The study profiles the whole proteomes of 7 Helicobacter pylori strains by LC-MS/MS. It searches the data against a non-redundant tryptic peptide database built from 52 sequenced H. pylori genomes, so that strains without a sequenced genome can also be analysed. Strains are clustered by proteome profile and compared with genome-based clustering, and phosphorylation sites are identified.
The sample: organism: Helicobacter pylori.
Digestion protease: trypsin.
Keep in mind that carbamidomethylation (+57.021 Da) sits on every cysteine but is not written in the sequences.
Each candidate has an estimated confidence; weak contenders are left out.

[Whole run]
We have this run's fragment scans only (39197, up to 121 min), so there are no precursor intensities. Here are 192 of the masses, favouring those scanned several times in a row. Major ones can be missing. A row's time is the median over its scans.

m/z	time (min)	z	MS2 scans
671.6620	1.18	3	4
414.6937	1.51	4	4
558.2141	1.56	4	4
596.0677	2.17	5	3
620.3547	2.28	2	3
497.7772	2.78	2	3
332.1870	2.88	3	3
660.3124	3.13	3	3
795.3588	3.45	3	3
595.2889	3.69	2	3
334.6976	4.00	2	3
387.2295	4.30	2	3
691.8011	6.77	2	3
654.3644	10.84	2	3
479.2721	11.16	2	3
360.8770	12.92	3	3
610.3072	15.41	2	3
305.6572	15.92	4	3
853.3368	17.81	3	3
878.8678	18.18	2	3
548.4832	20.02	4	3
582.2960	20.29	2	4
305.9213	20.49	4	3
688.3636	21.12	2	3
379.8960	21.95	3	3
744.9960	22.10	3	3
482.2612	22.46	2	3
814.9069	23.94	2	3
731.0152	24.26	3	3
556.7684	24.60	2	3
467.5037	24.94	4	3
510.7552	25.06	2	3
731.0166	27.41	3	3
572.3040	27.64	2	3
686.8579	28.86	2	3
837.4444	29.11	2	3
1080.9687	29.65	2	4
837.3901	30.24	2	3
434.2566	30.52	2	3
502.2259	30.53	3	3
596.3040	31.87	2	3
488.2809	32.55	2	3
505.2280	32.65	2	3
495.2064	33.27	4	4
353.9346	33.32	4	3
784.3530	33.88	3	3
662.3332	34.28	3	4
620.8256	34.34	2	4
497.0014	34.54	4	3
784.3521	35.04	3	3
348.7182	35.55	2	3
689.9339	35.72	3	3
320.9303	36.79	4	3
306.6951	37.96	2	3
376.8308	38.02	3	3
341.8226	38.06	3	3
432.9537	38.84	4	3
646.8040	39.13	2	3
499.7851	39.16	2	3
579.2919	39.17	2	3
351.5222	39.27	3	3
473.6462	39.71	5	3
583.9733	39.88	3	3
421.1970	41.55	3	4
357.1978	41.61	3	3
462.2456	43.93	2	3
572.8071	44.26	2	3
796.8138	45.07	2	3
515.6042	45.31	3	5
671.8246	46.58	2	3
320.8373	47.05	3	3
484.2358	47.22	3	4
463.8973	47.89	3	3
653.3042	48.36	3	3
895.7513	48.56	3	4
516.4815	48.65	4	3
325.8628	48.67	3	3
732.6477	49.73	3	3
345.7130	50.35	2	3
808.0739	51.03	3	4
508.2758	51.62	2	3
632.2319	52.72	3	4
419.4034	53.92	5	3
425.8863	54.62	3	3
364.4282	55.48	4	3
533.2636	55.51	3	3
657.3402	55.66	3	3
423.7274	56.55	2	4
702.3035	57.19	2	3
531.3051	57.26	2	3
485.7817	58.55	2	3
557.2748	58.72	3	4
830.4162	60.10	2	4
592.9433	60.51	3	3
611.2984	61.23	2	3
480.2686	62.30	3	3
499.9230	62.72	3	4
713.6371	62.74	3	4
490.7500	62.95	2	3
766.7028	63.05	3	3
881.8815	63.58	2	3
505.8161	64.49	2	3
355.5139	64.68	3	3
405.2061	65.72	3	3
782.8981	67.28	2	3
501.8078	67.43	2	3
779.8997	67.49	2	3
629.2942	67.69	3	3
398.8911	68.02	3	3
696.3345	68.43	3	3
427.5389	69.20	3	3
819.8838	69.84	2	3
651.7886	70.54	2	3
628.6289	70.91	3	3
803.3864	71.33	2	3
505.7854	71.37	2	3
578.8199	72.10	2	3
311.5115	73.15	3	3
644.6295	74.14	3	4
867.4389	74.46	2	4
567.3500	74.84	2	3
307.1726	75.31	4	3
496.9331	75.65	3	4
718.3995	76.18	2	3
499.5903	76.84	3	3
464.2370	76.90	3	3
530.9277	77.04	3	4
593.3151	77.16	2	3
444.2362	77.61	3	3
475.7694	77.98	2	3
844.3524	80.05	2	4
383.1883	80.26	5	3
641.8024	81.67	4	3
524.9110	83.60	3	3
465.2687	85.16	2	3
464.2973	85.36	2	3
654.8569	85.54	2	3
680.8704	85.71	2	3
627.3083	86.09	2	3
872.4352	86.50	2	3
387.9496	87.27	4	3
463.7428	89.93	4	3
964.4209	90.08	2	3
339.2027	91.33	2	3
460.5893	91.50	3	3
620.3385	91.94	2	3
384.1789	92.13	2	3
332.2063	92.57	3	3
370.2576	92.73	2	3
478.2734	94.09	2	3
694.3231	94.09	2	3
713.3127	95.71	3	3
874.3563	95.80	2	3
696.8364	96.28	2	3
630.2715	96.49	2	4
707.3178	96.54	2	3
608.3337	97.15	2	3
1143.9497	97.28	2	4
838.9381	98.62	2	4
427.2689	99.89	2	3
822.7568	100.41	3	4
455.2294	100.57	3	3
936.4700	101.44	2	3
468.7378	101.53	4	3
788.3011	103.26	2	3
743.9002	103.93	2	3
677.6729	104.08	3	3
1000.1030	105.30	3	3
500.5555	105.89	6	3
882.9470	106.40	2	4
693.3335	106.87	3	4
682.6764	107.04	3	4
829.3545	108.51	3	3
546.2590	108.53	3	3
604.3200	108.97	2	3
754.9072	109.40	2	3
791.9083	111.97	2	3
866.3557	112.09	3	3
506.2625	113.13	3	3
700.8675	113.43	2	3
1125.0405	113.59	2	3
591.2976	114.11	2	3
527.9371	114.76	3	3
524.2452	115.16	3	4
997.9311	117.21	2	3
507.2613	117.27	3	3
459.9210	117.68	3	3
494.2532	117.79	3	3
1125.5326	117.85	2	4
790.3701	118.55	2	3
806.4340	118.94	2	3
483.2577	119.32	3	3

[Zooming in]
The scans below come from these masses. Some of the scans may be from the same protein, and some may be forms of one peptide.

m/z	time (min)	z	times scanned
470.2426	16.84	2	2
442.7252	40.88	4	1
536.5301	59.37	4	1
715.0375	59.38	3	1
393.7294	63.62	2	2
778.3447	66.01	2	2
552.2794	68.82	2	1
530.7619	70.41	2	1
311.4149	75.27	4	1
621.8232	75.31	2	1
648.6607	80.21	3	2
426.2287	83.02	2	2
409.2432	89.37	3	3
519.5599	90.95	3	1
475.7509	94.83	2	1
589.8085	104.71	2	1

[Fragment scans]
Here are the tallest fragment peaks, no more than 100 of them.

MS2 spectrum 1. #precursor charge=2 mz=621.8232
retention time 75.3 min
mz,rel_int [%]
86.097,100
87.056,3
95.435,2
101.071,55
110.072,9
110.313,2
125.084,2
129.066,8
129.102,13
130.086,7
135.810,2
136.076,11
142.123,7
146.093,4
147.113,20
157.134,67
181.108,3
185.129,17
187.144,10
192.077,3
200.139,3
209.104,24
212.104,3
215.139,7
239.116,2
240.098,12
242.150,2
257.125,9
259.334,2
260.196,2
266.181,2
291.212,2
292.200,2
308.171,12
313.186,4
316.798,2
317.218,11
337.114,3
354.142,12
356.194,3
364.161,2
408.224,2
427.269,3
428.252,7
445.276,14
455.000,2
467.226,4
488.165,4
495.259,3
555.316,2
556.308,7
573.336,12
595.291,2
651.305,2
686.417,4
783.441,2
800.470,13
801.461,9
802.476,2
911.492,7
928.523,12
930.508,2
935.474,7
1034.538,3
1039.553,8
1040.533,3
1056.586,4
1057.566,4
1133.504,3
Annotated peaks: 147.11 -> y1 +K; 408.22 -> y4 +FGG; 495.26 -> y5 +S; 935.47 -> y9; 1034.54 -> y10 +V; 209.10 -> b2 +AH; 308.17 -> b3 +V; 129.10 -> y1-H2O; 130.09 -> y1-NH3; 181.11 -> a2; 110.07 -> immonium H
Candidate peptides:
1. AHVVFGHSFGGK (0.90)
Protein: Alpha/beta hydrolase (EC547_00280, A0AB37V2P7)

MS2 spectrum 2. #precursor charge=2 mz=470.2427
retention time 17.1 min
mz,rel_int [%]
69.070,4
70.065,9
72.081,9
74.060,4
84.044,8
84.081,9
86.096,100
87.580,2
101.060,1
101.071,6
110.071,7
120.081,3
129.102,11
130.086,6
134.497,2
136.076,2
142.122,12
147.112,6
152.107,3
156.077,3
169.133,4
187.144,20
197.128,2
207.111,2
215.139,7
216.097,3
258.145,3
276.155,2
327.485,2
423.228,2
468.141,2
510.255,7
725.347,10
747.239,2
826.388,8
Annotated peaks: 147.11 -> y1 +K; 276.16 -> y2 +E; 423.23 -> y3 +F; 510.26 -> y4 +S; 725.35 -> y6 +SQ; 826.39 -> y7 +T; 215.14 -> b2 +IT; 129.10 -> y1-H2O; 130.09 -> y1-NH3; 258.15 -> y2-H2O; 197.13 -> b2-H2O; 187.14 -> a2; 216.10 -> int(SQ); 74.06 -> immonium T; 84.04 -> immonium E-H2O; 84.08 -> immonium K-NH3; 86.10 -> immonium L/I; 101.07 -> immonium Q; 120.08 -> immonium F
Candidate peptides:
1. ITSQSFEK (0.99)
Protein: Urease accessory protein UreH (ureH, Q09067)

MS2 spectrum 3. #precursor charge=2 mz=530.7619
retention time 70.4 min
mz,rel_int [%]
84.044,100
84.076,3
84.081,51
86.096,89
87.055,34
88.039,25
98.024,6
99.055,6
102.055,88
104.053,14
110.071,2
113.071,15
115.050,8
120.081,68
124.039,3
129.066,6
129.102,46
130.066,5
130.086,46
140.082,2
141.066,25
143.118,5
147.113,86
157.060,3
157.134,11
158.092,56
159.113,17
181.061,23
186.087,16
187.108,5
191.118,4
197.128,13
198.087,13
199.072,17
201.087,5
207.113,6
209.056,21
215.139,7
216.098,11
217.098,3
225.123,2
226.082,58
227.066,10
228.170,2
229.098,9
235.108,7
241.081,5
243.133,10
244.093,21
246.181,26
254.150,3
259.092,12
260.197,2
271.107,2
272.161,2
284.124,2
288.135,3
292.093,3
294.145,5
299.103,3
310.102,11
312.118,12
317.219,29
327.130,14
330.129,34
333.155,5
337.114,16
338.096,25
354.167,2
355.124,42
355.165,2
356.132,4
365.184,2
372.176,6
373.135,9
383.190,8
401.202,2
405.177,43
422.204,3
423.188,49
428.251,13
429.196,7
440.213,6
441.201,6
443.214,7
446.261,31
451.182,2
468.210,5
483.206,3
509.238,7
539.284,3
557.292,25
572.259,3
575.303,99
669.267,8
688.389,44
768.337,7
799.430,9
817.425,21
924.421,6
Annotated peaks: 147.11 -> y1 +K; 246.18 -> y2 +V; 317.22 -> y3 +A; 446.26 -> y4 +E; 575.30 -> y5 +E; 688.39 -> y6 +I; 817.43 -> y7 +E; 244.09 -> b2 +EN; 373.14 -> b3 +E; 129.10 -> y1-H2O; 130.09 -> y1-NH3; 228.17 -> y2-H2O; 428.25 -> y4-H2O; 557.29 -> y5-H2O; 226.08 -> b2-H2O; 227.07 -> b2-NH3; 355.12 -> b3-H2O; 468.21 -> b4-H2O; 102.06 -> a1; 216.10 -> a2; 201.09 -> int(EA); 215.14 -> int(EI-CO); 225.12 -> int(EI-H2O); 241.08 -> int(EE-H2O); 243.13 -> int(EI); 259.09 -> int(EE); 312.12 -> int(EEA-H2O); 330.13 -> int(EEA); 354.17 -> int(EIE-H2O); 372.18 -> int(EIE); 429.20 -> int(EEAV); 443.21 -> int(IEEA); 84.04 -> immonium E-H2O; 84.08 -> immonium K-NH3; 86.10 -> immonium L/I; 87.06 -> immonium N
Candidate peptides:
1. ENEIEEAVK (0.99)
Protein: Sensor histidine kinase CheAY (cheAY, O25153)

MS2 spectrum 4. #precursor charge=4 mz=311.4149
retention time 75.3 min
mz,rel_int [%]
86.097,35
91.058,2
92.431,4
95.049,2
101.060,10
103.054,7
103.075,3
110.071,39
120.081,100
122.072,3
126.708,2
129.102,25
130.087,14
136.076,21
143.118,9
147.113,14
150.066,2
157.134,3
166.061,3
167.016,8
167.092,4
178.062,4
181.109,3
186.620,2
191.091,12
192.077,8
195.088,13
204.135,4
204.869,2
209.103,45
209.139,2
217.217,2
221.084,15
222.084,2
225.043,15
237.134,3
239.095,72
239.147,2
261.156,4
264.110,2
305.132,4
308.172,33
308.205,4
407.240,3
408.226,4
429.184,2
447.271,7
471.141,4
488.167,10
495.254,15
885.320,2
The same neutral mass as scan 1, in a different charge state and at about the same time. The peaks in common include that scan's b2, b3, y1, y4 and y5.
Annotated peaks: 147.11 -> y1 +K; 204.14 -> y2 +G; 261.16 -> y3 +G; 408.23 -> y4 +F; 495.25 -> y5 +S; 209.10 -> b2 +AH; 308.17 -> b3 +V; 407.24 -> b4 +V; 129.10 -> y1-H2O; 130.09 -> y1-NH3; 191.09 -> b2-H2O; 181.11 -> a2; 167.09 -> int(GH-CO); 195.09 -> int(GH); 209.14 -> int(HV-CO); 237.13 -> int(HV); 110.07 -> immonium H; 120.08 -> immonium F
Candidate peptides:
1. AHVVFGHSFGGK (0.99)
Protein: Alpha/beta hydrolase (EC547_00280, A0AB37V2P7)

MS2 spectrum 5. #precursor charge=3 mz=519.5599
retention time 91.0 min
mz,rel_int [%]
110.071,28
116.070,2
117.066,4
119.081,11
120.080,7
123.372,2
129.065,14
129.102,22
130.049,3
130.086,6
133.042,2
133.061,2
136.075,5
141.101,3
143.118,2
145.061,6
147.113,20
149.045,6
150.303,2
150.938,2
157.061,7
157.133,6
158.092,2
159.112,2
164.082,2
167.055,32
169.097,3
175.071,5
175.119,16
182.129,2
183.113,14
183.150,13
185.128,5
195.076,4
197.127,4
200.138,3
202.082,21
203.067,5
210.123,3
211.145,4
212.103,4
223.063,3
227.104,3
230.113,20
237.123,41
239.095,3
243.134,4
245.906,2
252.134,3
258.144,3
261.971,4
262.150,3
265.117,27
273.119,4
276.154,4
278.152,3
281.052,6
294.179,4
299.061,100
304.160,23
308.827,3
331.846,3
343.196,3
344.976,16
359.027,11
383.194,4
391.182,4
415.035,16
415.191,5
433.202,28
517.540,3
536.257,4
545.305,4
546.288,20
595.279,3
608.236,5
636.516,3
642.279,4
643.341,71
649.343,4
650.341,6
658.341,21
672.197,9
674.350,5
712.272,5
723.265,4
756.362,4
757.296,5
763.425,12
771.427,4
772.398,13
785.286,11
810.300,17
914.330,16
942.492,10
Annotated peaks: 175.12 -> y1 +R; 304.16 -> y2 +E; 433.20 -> y3 +E; 546.29 -> y4 +L; 643.34 -> y5 +P; 942.49 -> y8 +GIE; 203.07 -> b2 +N[+0.9840]S; 672.20 -> b6; 785.29 -> b7 +I; 914.33 -> b8 +E; 158.09 -> y1-NH3; 415.19 -> y3-H2O; 175.07 -> a2; 757.30 -> a7; 110.07 -> immonium H; 133.04 -> immonium C(cam)
Candidate peptides:
1. N[+0.9840]SCDHGIEPLEER (0.98)
Protein: Sensor histidine kinase CheAY (cheAY, O25153)

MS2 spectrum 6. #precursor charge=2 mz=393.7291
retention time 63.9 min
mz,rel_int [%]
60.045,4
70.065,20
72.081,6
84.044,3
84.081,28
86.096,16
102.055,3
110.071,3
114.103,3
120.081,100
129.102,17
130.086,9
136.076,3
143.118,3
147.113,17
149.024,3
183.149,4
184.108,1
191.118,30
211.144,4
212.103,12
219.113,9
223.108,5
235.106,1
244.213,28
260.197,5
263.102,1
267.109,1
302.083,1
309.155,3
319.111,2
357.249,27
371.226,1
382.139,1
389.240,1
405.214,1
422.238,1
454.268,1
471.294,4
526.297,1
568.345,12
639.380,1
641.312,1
Annotated peaks: 147.11 -> y1 +K; 260.20 -> y2 +L; 357.25 -> y3 +P; 471.29 -> y4 +N; 568.35 -> y5 +P; 639.38 -> y6 +A; 219.11 -> b2 +FA; 129.10 -> y1-H2O; 130.09 -> y1-NH3; 454.27 -> y4-NH3; 191.12 -> a2; 183.15 -> int(PL-CO); 184.11 -> int(PN-CO); 211.14 -> int(PL); 212.10 -> int(PN); 309.16 -> int(PNP); 422.24 -> int(PNPL); 70.07 -> immonium P; 84.08 -> immonium K-NH3; 86.10 -> immonium L/I; 120.08 -> immonium F
Candidate peptides:
1. FAPNPLK (0.99)
Protein: GDP-L-fucose synthase (fcl, A0AB73RJW8)

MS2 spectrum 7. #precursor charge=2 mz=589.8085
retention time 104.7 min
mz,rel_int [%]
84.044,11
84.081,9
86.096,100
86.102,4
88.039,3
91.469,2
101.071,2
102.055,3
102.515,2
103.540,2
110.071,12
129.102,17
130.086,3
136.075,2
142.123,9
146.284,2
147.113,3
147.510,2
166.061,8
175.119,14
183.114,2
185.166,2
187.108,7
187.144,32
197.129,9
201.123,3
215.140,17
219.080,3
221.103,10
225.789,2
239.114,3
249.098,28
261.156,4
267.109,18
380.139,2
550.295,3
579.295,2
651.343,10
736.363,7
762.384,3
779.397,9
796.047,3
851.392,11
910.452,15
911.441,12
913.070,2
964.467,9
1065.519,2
Annotated peaks: 147.11 -> y1 +K; 261.16 -> y2 +N; 736.36 -> y7; 851.39 -> y8 +D; 964.47 -> y9 +I; 1065.52 -> y10 +T; 215.14 -> b2 +IT; 129.10 -> y1-H2O; 130.09 -> y1-NH3; 197.13 -> b2-H2O; 187.14 -> a2; 219.08 -> int(SM); 84.08 -> immonium K-NH3; 86.10 -> immonium L/I; 88.04 -> immonium D
Candidate peptides:
1. ITIDSASMVNK (0.99)
Protein: 1-deoxy-D-xylulose 5-phosphate reductoisomerase (dxr, P56139)

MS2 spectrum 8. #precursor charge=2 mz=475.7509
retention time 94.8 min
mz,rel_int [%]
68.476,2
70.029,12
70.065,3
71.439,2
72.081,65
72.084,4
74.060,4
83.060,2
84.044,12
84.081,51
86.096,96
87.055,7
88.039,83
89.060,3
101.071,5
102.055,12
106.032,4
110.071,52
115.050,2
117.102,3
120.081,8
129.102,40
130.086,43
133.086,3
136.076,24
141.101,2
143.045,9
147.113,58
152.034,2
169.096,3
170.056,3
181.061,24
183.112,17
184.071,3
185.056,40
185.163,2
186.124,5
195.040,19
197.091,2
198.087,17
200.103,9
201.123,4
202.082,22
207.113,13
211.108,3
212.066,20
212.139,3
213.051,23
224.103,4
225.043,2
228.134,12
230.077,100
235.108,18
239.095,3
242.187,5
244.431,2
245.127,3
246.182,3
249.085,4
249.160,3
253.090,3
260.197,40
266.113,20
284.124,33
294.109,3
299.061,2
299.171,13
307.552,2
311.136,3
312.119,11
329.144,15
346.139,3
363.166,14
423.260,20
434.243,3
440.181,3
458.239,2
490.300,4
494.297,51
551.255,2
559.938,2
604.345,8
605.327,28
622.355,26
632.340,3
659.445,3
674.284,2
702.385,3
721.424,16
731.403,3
Annotated peaks: 147.11 -> y1 +K; 260.20 -> y2 +L; 423.26 -> y3 +Y; 494.30 -> y4 +A; 622.36 -> y5 +Q; 721.42 -> y6 +V; 230.08 -> b2 +DN; 329.14 -> b3 +V; 129.10 -> y1-H2O; 130.09 -> y1-NH3; 242.19 -> y2-H2O; 605.33 -> y5-NH3; 212.07 -> b2-H2O; 213.05 -> b2-NH3; 311.14 -> b3-H2O; 312.12 -> b3-NH3; 440.18 -> b4-NH3; 674.28 -> b6-NH3; 88.04 -> a1; 202.08 -> a2; 200.10 -> int(QA); 207.11 -> int(AY-CO); 228.13 -> int(VQ); 235.11 -> int(AY); 299.17 -> int(VQA); 363.17 -> int(QAY); 72.08 -> immonium V; 84.04 -> immonium Q-NH3; 84.08 -> immonium K-NH3; 86.10 -> immonium L/I; 87.06 -> immonium N; 101.07 -> immonium Q; 136.08 -> immonium Y
Candidate peptides:
1. DNVQAYLK (0.99)
Protein: GDP-L-fucose synthase (fcl, A0AB73RJW8)

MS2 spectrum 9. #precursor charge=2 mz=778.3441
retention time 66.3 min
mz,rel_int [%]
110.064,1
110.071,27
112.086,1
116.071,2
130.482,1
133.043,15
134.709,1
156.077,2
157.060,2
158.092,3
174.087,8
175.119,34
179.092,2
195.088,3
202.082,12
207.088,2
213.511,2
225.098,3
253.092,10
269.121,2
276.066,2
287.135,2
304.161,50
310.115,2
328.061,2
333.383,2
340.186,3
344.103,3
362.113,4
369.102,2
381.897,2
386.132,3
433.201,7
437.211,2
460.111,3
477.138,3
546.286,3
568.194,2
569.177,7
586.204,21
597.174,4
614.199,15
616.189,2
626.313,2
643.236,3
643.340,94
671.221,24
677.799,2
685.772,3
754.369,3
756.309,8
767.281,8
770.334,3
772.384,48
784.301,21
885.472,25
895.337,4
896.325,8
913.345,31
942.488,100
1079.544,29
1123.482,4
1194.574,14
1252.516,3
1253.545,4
Relative to scan 5, this peptide measures about 0.98 Da lighter. The peaks in common include scan 5's y1, y2, y3, y4, y5 and y8. Moved by the same mass: that scan's b2 to 202.08, b6 to 671.22, b7 to 784.30, b8 to 913.35.
Annotated peaks: 175.12 -> y1 +R; 304.16 -> y2 +E; 433.20 -> y3 +E; 546.29 -> y4 +L; 643.34 -> y5 +P; 772.38 -> y6 +E; 885.47 -> y7 +I; 942.49 -> y8 +G; 1079.54 -> y9 +H; 1194.57 -> y10 +D; 677.80 -> y11++ +C; 202.08 -> b2 +NS; 362.11 -> b3 +C; 477.14 -> b4 +D; 614.20 -> b5 +H; 671.22 -> b6 +G; 784.30 -> b7 +I; 913.35 -> b8 +E; 1123.48 -> b10 +PL; 1252.52 -> b11 +E; 158.09 -> y1-NH3; 287.14 -> y2-NH3; 626.31 -> y5-NH3; 754.37 -> y6-H2O; 344.10 -> b3-H2O; 460.11 -> b4-NH3; 597.17 -> b5-NH3; 767.28 -> b7-NH3; 895.34 -> b8-H2O; 896.33 -> b8-NH3; 174.09 -> a2; 586.20 -> a5; 756.31 -> a7; 195.09 -> int(HG); 225.10 -> int(DH-CO); 253.09 -> int(DH); 276.07 -> int(CD); 310.12 -> int(DHG); 340.19 -> int(IEP); 437.21 -> int(HGIE); 110.07 -> immonium H; 112.09 -> immonium R-NH3; 133.04 -> immonium C(cam)
Candidate peptides:
1. NSCDHGIEPLEER (0.99)
Protein: Sensor histidine kinase CheAY (cheAY, O25153)

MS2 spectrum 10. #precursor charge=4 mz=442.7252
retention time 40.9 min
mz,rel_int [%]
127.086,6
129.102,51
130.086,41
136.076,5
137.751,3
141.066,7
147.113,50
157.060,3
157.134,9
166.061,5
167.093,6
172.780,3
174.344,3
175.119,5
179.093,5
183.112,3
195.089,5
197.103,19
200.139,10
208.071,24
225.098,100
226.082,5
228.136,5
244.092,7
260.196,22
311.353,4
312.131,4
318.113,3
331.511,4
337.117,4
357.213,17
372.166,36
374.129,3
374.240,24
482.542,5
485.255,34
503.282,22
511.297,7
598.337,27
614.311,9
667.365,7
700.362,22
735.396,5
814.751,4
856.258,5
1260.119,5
Annotated peaks: 147.11 -> y1 +K; 260.20 -> y2 +L; 374.24 -> y3 +N; 503.28 -> y4 +E; 225.10 -> b2 +SH; 372.17 -> b3 +F; 485.26 -> b4 +L; 598.34 -> b5 +I; 735.40 -> b6 +H; 129.10 -> y1-H2O; 130.09 -> y1-NH3; 357.21 -> y3-NH3; 614.31 -> y5-NH3; 197.10 -> a2; 200.14 -> int(NL-CO); 226.08 -> int(EN-H2O); 228.14 -> int(NL); 244.09 -> int(EN); 312.13 -> int(HSS)
Candidate peptides:
1. SHFLIHSSNNQENLK (0.99)
Protein: AAA family ATPase (RGC53_06700, A0AAW8XGB3)

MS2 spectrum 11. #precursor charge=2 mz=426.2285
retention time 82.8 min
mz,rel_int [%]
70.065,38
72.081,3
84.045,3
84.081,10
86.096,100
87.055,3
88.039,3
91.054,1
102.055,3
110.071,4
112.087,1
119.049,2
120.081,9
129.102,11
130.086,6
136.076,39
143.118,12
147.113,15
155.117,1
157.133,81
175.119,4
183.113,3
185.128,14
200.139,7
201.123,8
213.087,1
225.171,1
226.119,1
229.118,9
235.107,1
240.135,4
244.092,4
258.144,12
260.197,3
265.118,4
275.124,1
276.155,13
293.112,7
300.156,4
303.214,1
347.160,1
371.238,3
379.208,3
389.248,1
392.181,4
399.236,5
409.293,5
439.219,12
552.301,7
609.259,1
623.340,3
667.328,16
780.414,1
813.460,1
Annotated peaks: 147.11 -> y1 +K; 276.16 -> y2 +E; 439.22 -> y3 +Y; 552.30 -> y4 +L; 667.33 -> y5 +D; 780.41 -> y6 +L; 185.13 -> b2 +AL; 300.16 -> b3 +D; 129.10 -> y1-H2O; 130.09 -> y1-NH3; 258.14 -> y2-H2O; 157.13 -> a2; 201.12 -> int(LD-CO); 229.12 -> int(LD); 265.12 -> int(YE-CO); 293.11 -> int(YE); 392.18 -> int(DLY); 84.05 -> immonium E-H2O; 84.08 -> immonium K-NH3; 86.10 -> immonium L/I; 88.04 -> immonium D; 102.06 -> immonium E; 136.08 -> immonium Y
Candidate peptides:
1. ALDLYEK (0.99)
Protein: Beta-lactamase (AA973_01035, A0A1A9H9K3)

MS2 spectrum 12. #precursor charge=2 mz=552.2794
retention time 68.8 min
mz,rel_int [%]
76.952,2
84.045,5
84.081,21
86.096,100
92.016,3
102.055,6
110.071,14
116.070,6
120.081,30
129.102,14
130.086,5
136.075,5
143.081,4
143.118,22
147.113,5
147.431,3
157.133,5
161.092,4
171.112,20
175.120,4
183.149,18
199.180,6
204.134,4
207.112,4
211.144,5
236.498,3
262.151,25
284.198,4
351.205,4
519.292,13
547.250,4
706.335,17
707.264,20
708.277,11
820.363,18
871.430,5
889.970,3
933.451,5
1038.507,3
Annotated peaks: 175.12 -> y1 +R; 547.25 -> y4 +ENE; 820.36 -> y6 +LC; 933.45 -> y7 +I; 171.11 -> b2 +VA; 284.20 -> b3 +I; 143.12 -> a2; 84.05 -> immonium E-H2O; 86.10 -> immonium L/I; 102.06 -> immonium E
Candidate peptides:
1. VAILCENER (0.99)
Protein: Alpha/beta hydrolase (EC547_00280, A0AB37V2P7)

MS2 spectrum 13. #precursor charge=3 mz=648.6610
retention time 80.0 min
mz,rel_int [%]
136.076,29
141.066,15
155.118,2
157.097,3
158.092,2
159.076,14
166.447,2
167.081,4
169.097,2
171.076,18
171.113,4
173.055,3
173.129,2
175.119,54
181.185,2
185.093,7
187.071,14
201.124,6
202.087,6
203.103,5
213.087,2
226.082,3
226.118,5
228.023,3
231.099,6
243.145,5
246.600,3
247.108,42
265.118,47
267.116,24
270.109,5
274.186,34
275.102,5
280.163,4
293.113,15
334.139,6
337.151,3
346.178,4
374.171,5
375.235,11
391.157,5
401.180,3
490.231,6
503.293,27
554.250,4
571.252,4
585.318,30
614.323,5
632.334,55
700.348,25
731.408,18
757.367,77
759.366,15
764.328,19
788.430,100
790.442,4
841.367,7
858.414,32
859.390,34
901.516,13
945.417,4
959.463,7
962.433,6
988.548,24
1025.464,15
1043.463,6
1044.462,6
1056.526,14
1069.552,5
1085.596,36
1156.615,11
Annotated peaks: 175.12 -> y1 +R; 274.19 -> y2 +V; 375.24 -> y3 +T; 503.29 -> y4 +Q; 632.33 -> y5 +E; 731.41 -> y6 +V; 788.43 -> y7 +G; 901.52 -> y8 +I; 988.55 -> y9 +S; 1085.60 -> y10 +P; 1156.62 -> y11 +A; 187.07 -> b2 +AD; 859.39 -> b8; 1043.46 -> b10 +PS; 158.09 -> y1-NH3; 243.15 -> y4-H2O++; 614.32 -> y5-H2O; 270.11 -> b3-H2O; 841.37 -> b8-H2O; 1025.46 -> b10-H2O; 159.08 -> a2; 157.10 -> int(GV); 167.08 -> int(PS-H2O); 169.10 -> int(AP); 171.11 -> int(IG); 173.13 -> int(SI-CO); 185.09 -> int(PS); 201.12 -> int(SI); 203.10 -> int(TE-CO); 213.09 -> int(TE-H2O); 231.10 -> int(TE); 1044.46 -> b10 M+1
Candidate peptides:
1. ADTEENKAPSIGVEQTVR (0.99)
Protein: Sensor histidine kinase CheAY (cheAY, O25153)

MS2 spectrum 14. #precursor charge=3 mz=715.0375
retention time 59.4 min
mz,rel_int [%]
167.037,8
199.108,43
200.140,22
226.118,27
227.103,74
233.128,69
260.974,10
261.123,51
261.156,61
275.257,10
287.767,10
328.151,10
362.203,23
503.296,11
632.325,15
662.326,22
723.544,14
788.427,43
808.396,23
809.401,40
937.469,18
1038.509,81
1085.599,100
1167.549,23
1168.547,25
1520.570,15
Against scan 13, the neutral mass is about 199.13 Da heavier. The peaks in common include scan 13's y4, y7 and y10.
Annotated peaks: 503.30 -> y4; 788.43 -> y7 +GVE; 1085.60 -> y10 +PSI; 200.14 -> b2 +AK
Candidate peptides:
1. AKADTEENKAPSIGVEQTVR (0.90)
Protein: Sensor histidine kinase CheAY (cheAY, O25153)

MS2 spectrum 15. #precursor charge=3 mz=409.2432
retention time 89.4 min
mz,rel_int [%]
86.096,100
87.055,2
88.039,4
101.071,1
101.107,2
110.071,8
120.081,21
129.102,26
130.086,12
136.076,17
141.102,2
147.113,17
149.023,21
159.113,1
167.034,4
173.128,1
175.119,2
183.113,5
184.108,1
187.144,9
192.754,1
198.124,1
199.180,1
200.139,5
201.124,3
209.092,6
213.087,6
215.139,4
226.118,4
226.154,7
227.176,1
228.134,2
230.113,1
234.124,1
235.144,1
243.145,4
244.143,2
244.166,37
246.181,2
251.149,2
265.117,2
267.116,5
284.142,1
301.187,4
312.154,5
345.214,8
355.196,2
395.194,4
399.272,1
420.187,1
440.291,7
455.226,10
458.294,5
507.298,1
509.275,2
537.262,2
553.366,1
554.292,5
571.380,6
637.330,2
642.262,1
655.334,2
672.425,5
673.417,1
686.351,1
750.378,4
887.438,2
Annotated peaks: 147.11 -> y1 +K; 244.17 -> y2 +P; 345.21 -> y3 +T; 458.29 -> y4 +L; 571.38 -> y5 +L; 672.43 -> y6 +T; 243.15 -> b2 +NK; 455.23 -> b4 +PD; 554.29 -> b5 +V; 655.33 -> b6 +T; 129.10 -> y1-H2O; 130.09 -> y1-NH3; 226.15 -> y2-H2O; 440.29 -> y4-H2O; 553.37 -> y5-H2O; 226.12 -> b2-NH3; 537.26 -> b5-NH3; 637.33 -> b6-H2O; 87.06 -> a1; 173.13 -> int(VT-CO); 183.11 -> int(VT-H2O); 187.14 -> int(TL-CO); 199.18 -> int(LL-CO); 201.12 -> int(VT); 213.09 -> int(PD); 215.14 -> int(TL); 227.18 -> int(LL); 312.15 -> int(PDV); 86.10 -> immonium L/I; 88.04 -> immonium D; 101.11 -> immonium K
Candidate peptides:
1. NKPDVTLLTPK (0.99)
Protein: GDP-L-fucose synthase (fcl, A0AB73RJW8)

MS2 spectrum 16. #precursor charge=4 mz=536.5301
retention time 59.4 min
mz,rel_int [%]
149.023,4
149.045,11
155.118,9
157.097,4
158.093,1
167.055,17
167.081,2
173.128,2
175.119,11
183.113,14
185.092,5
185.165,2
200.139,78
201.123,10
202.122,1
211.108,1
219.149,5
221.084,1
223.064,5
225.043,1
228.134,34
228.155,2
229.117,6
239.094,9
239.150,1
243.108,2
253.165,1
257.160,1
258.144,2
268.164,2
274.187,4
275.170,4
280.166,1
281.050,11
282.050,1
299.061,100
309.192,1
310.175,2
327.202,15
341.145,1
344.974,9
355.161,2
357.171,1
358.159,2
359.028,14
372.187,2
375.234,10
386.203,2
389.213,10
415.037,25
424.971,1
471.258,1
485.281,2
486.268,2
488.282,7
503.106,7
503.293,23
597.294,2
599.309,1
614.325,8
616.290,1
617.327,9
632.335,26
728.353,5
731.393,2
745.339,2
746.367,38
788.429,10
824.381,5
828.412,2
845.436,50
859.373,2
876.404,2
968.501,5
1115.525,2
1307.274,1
Same neutral mass as scan 14, in a different charge state and at about the same time. Recurring here: scan 14's b2, y4 and y7.
Annotated peaks: 175.12 -> y1 +R; 274.19 -> y2 +V; 375.23 -> y3 +T; 503.29 -> y4 +Q; 632.34 -> y5 +E; 788.43 -> y7 +GV; 200.14 -> b2 +AK; 386.20 -> b4 +AD; 616.29 -> b6 +TE; 745.34 -> b7 +E; 859.37 -> b8 +N; 158.09 -> y1-NH3; 257.16 -> y2-NH3; 485.28 -> y4-H2O; 486.27 -> y4-NH3; 614.33 -> y5-H2O; 183.11 -> b2-NH3; 253.17 -> b3-H2O; 185.09 -> b4-NH3++; 258.14 -> int(SIG); 372.19 -> int(ENK)
Candidate peptides:
1. AKADTEENKAPSIGVEQTVR (0.99)
Protein: Sensor histidine kinase CheAY (cheAY, O25153)

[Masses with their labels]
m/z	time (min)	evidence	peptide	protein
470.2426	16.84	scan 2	ITSQSFEK	ureH
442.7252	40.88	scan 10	SHFLIHSSNNQENLK	AAA family ATPase (A0AAW8XGB3)
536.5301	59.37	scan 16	AKADTEENKAPSIGVEQTVR	cheAY
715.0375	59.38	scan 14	AKADTEENKAPSIGVEQTVR	cheAY
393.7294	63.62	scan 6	FAPNPLK	fcl
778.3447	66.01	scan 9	NSCDHGIEPLEER	cheAY
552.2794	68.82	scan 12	VAILCENER	Alpha/beta hydrolase (A0AB37V2P7)
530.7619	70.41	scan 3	ENEIEEAVK	cheAY
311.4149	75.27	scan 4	AHVVFGHSFGGK	Alpha/beta hydrolase (A0AB37V2P7)
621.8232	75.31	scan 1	AHVVFGHSFGGK	Alpha/beta hydrolase (A0AB37V2P7)
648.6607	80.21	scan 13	ADTEENKAPSIGVEQTVR	cheAY
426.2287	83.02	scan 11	ALDLYEK	Beta-lactamase (A0A1A9H9K3)
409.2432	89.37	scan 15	NKPDVTLLTPK	fcl
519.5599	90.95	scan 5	N[+0.9840]SCDHGIEPLEER	cheAY
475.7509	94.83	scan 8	DNVQAYLK	fcl
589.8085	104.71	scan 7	ITIDSASMVNK	dxr

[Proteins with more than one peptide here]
- Scans 1, 4 and 12: 2 peptides of Alpha/beta hydrolase (EC547_00280, A0AB37V2P7). These scans cover residues 92-112 of its 241 residues.
- Scans 3, 5, 9, 13, 14 and 16: 4 peptides of Sensor histidine kinase CheAY (cheAY, O25153). These scans cover residues 116-124, 246-265 and 385-397 of its 803 residues.
- Scans 6, 8 and 15: 3 peptides of GDP-L-fucose synthase (fcl, A0AB73RJW8). These scans cover residues 25-35, 45-52 and 114-120 of its 310 residues.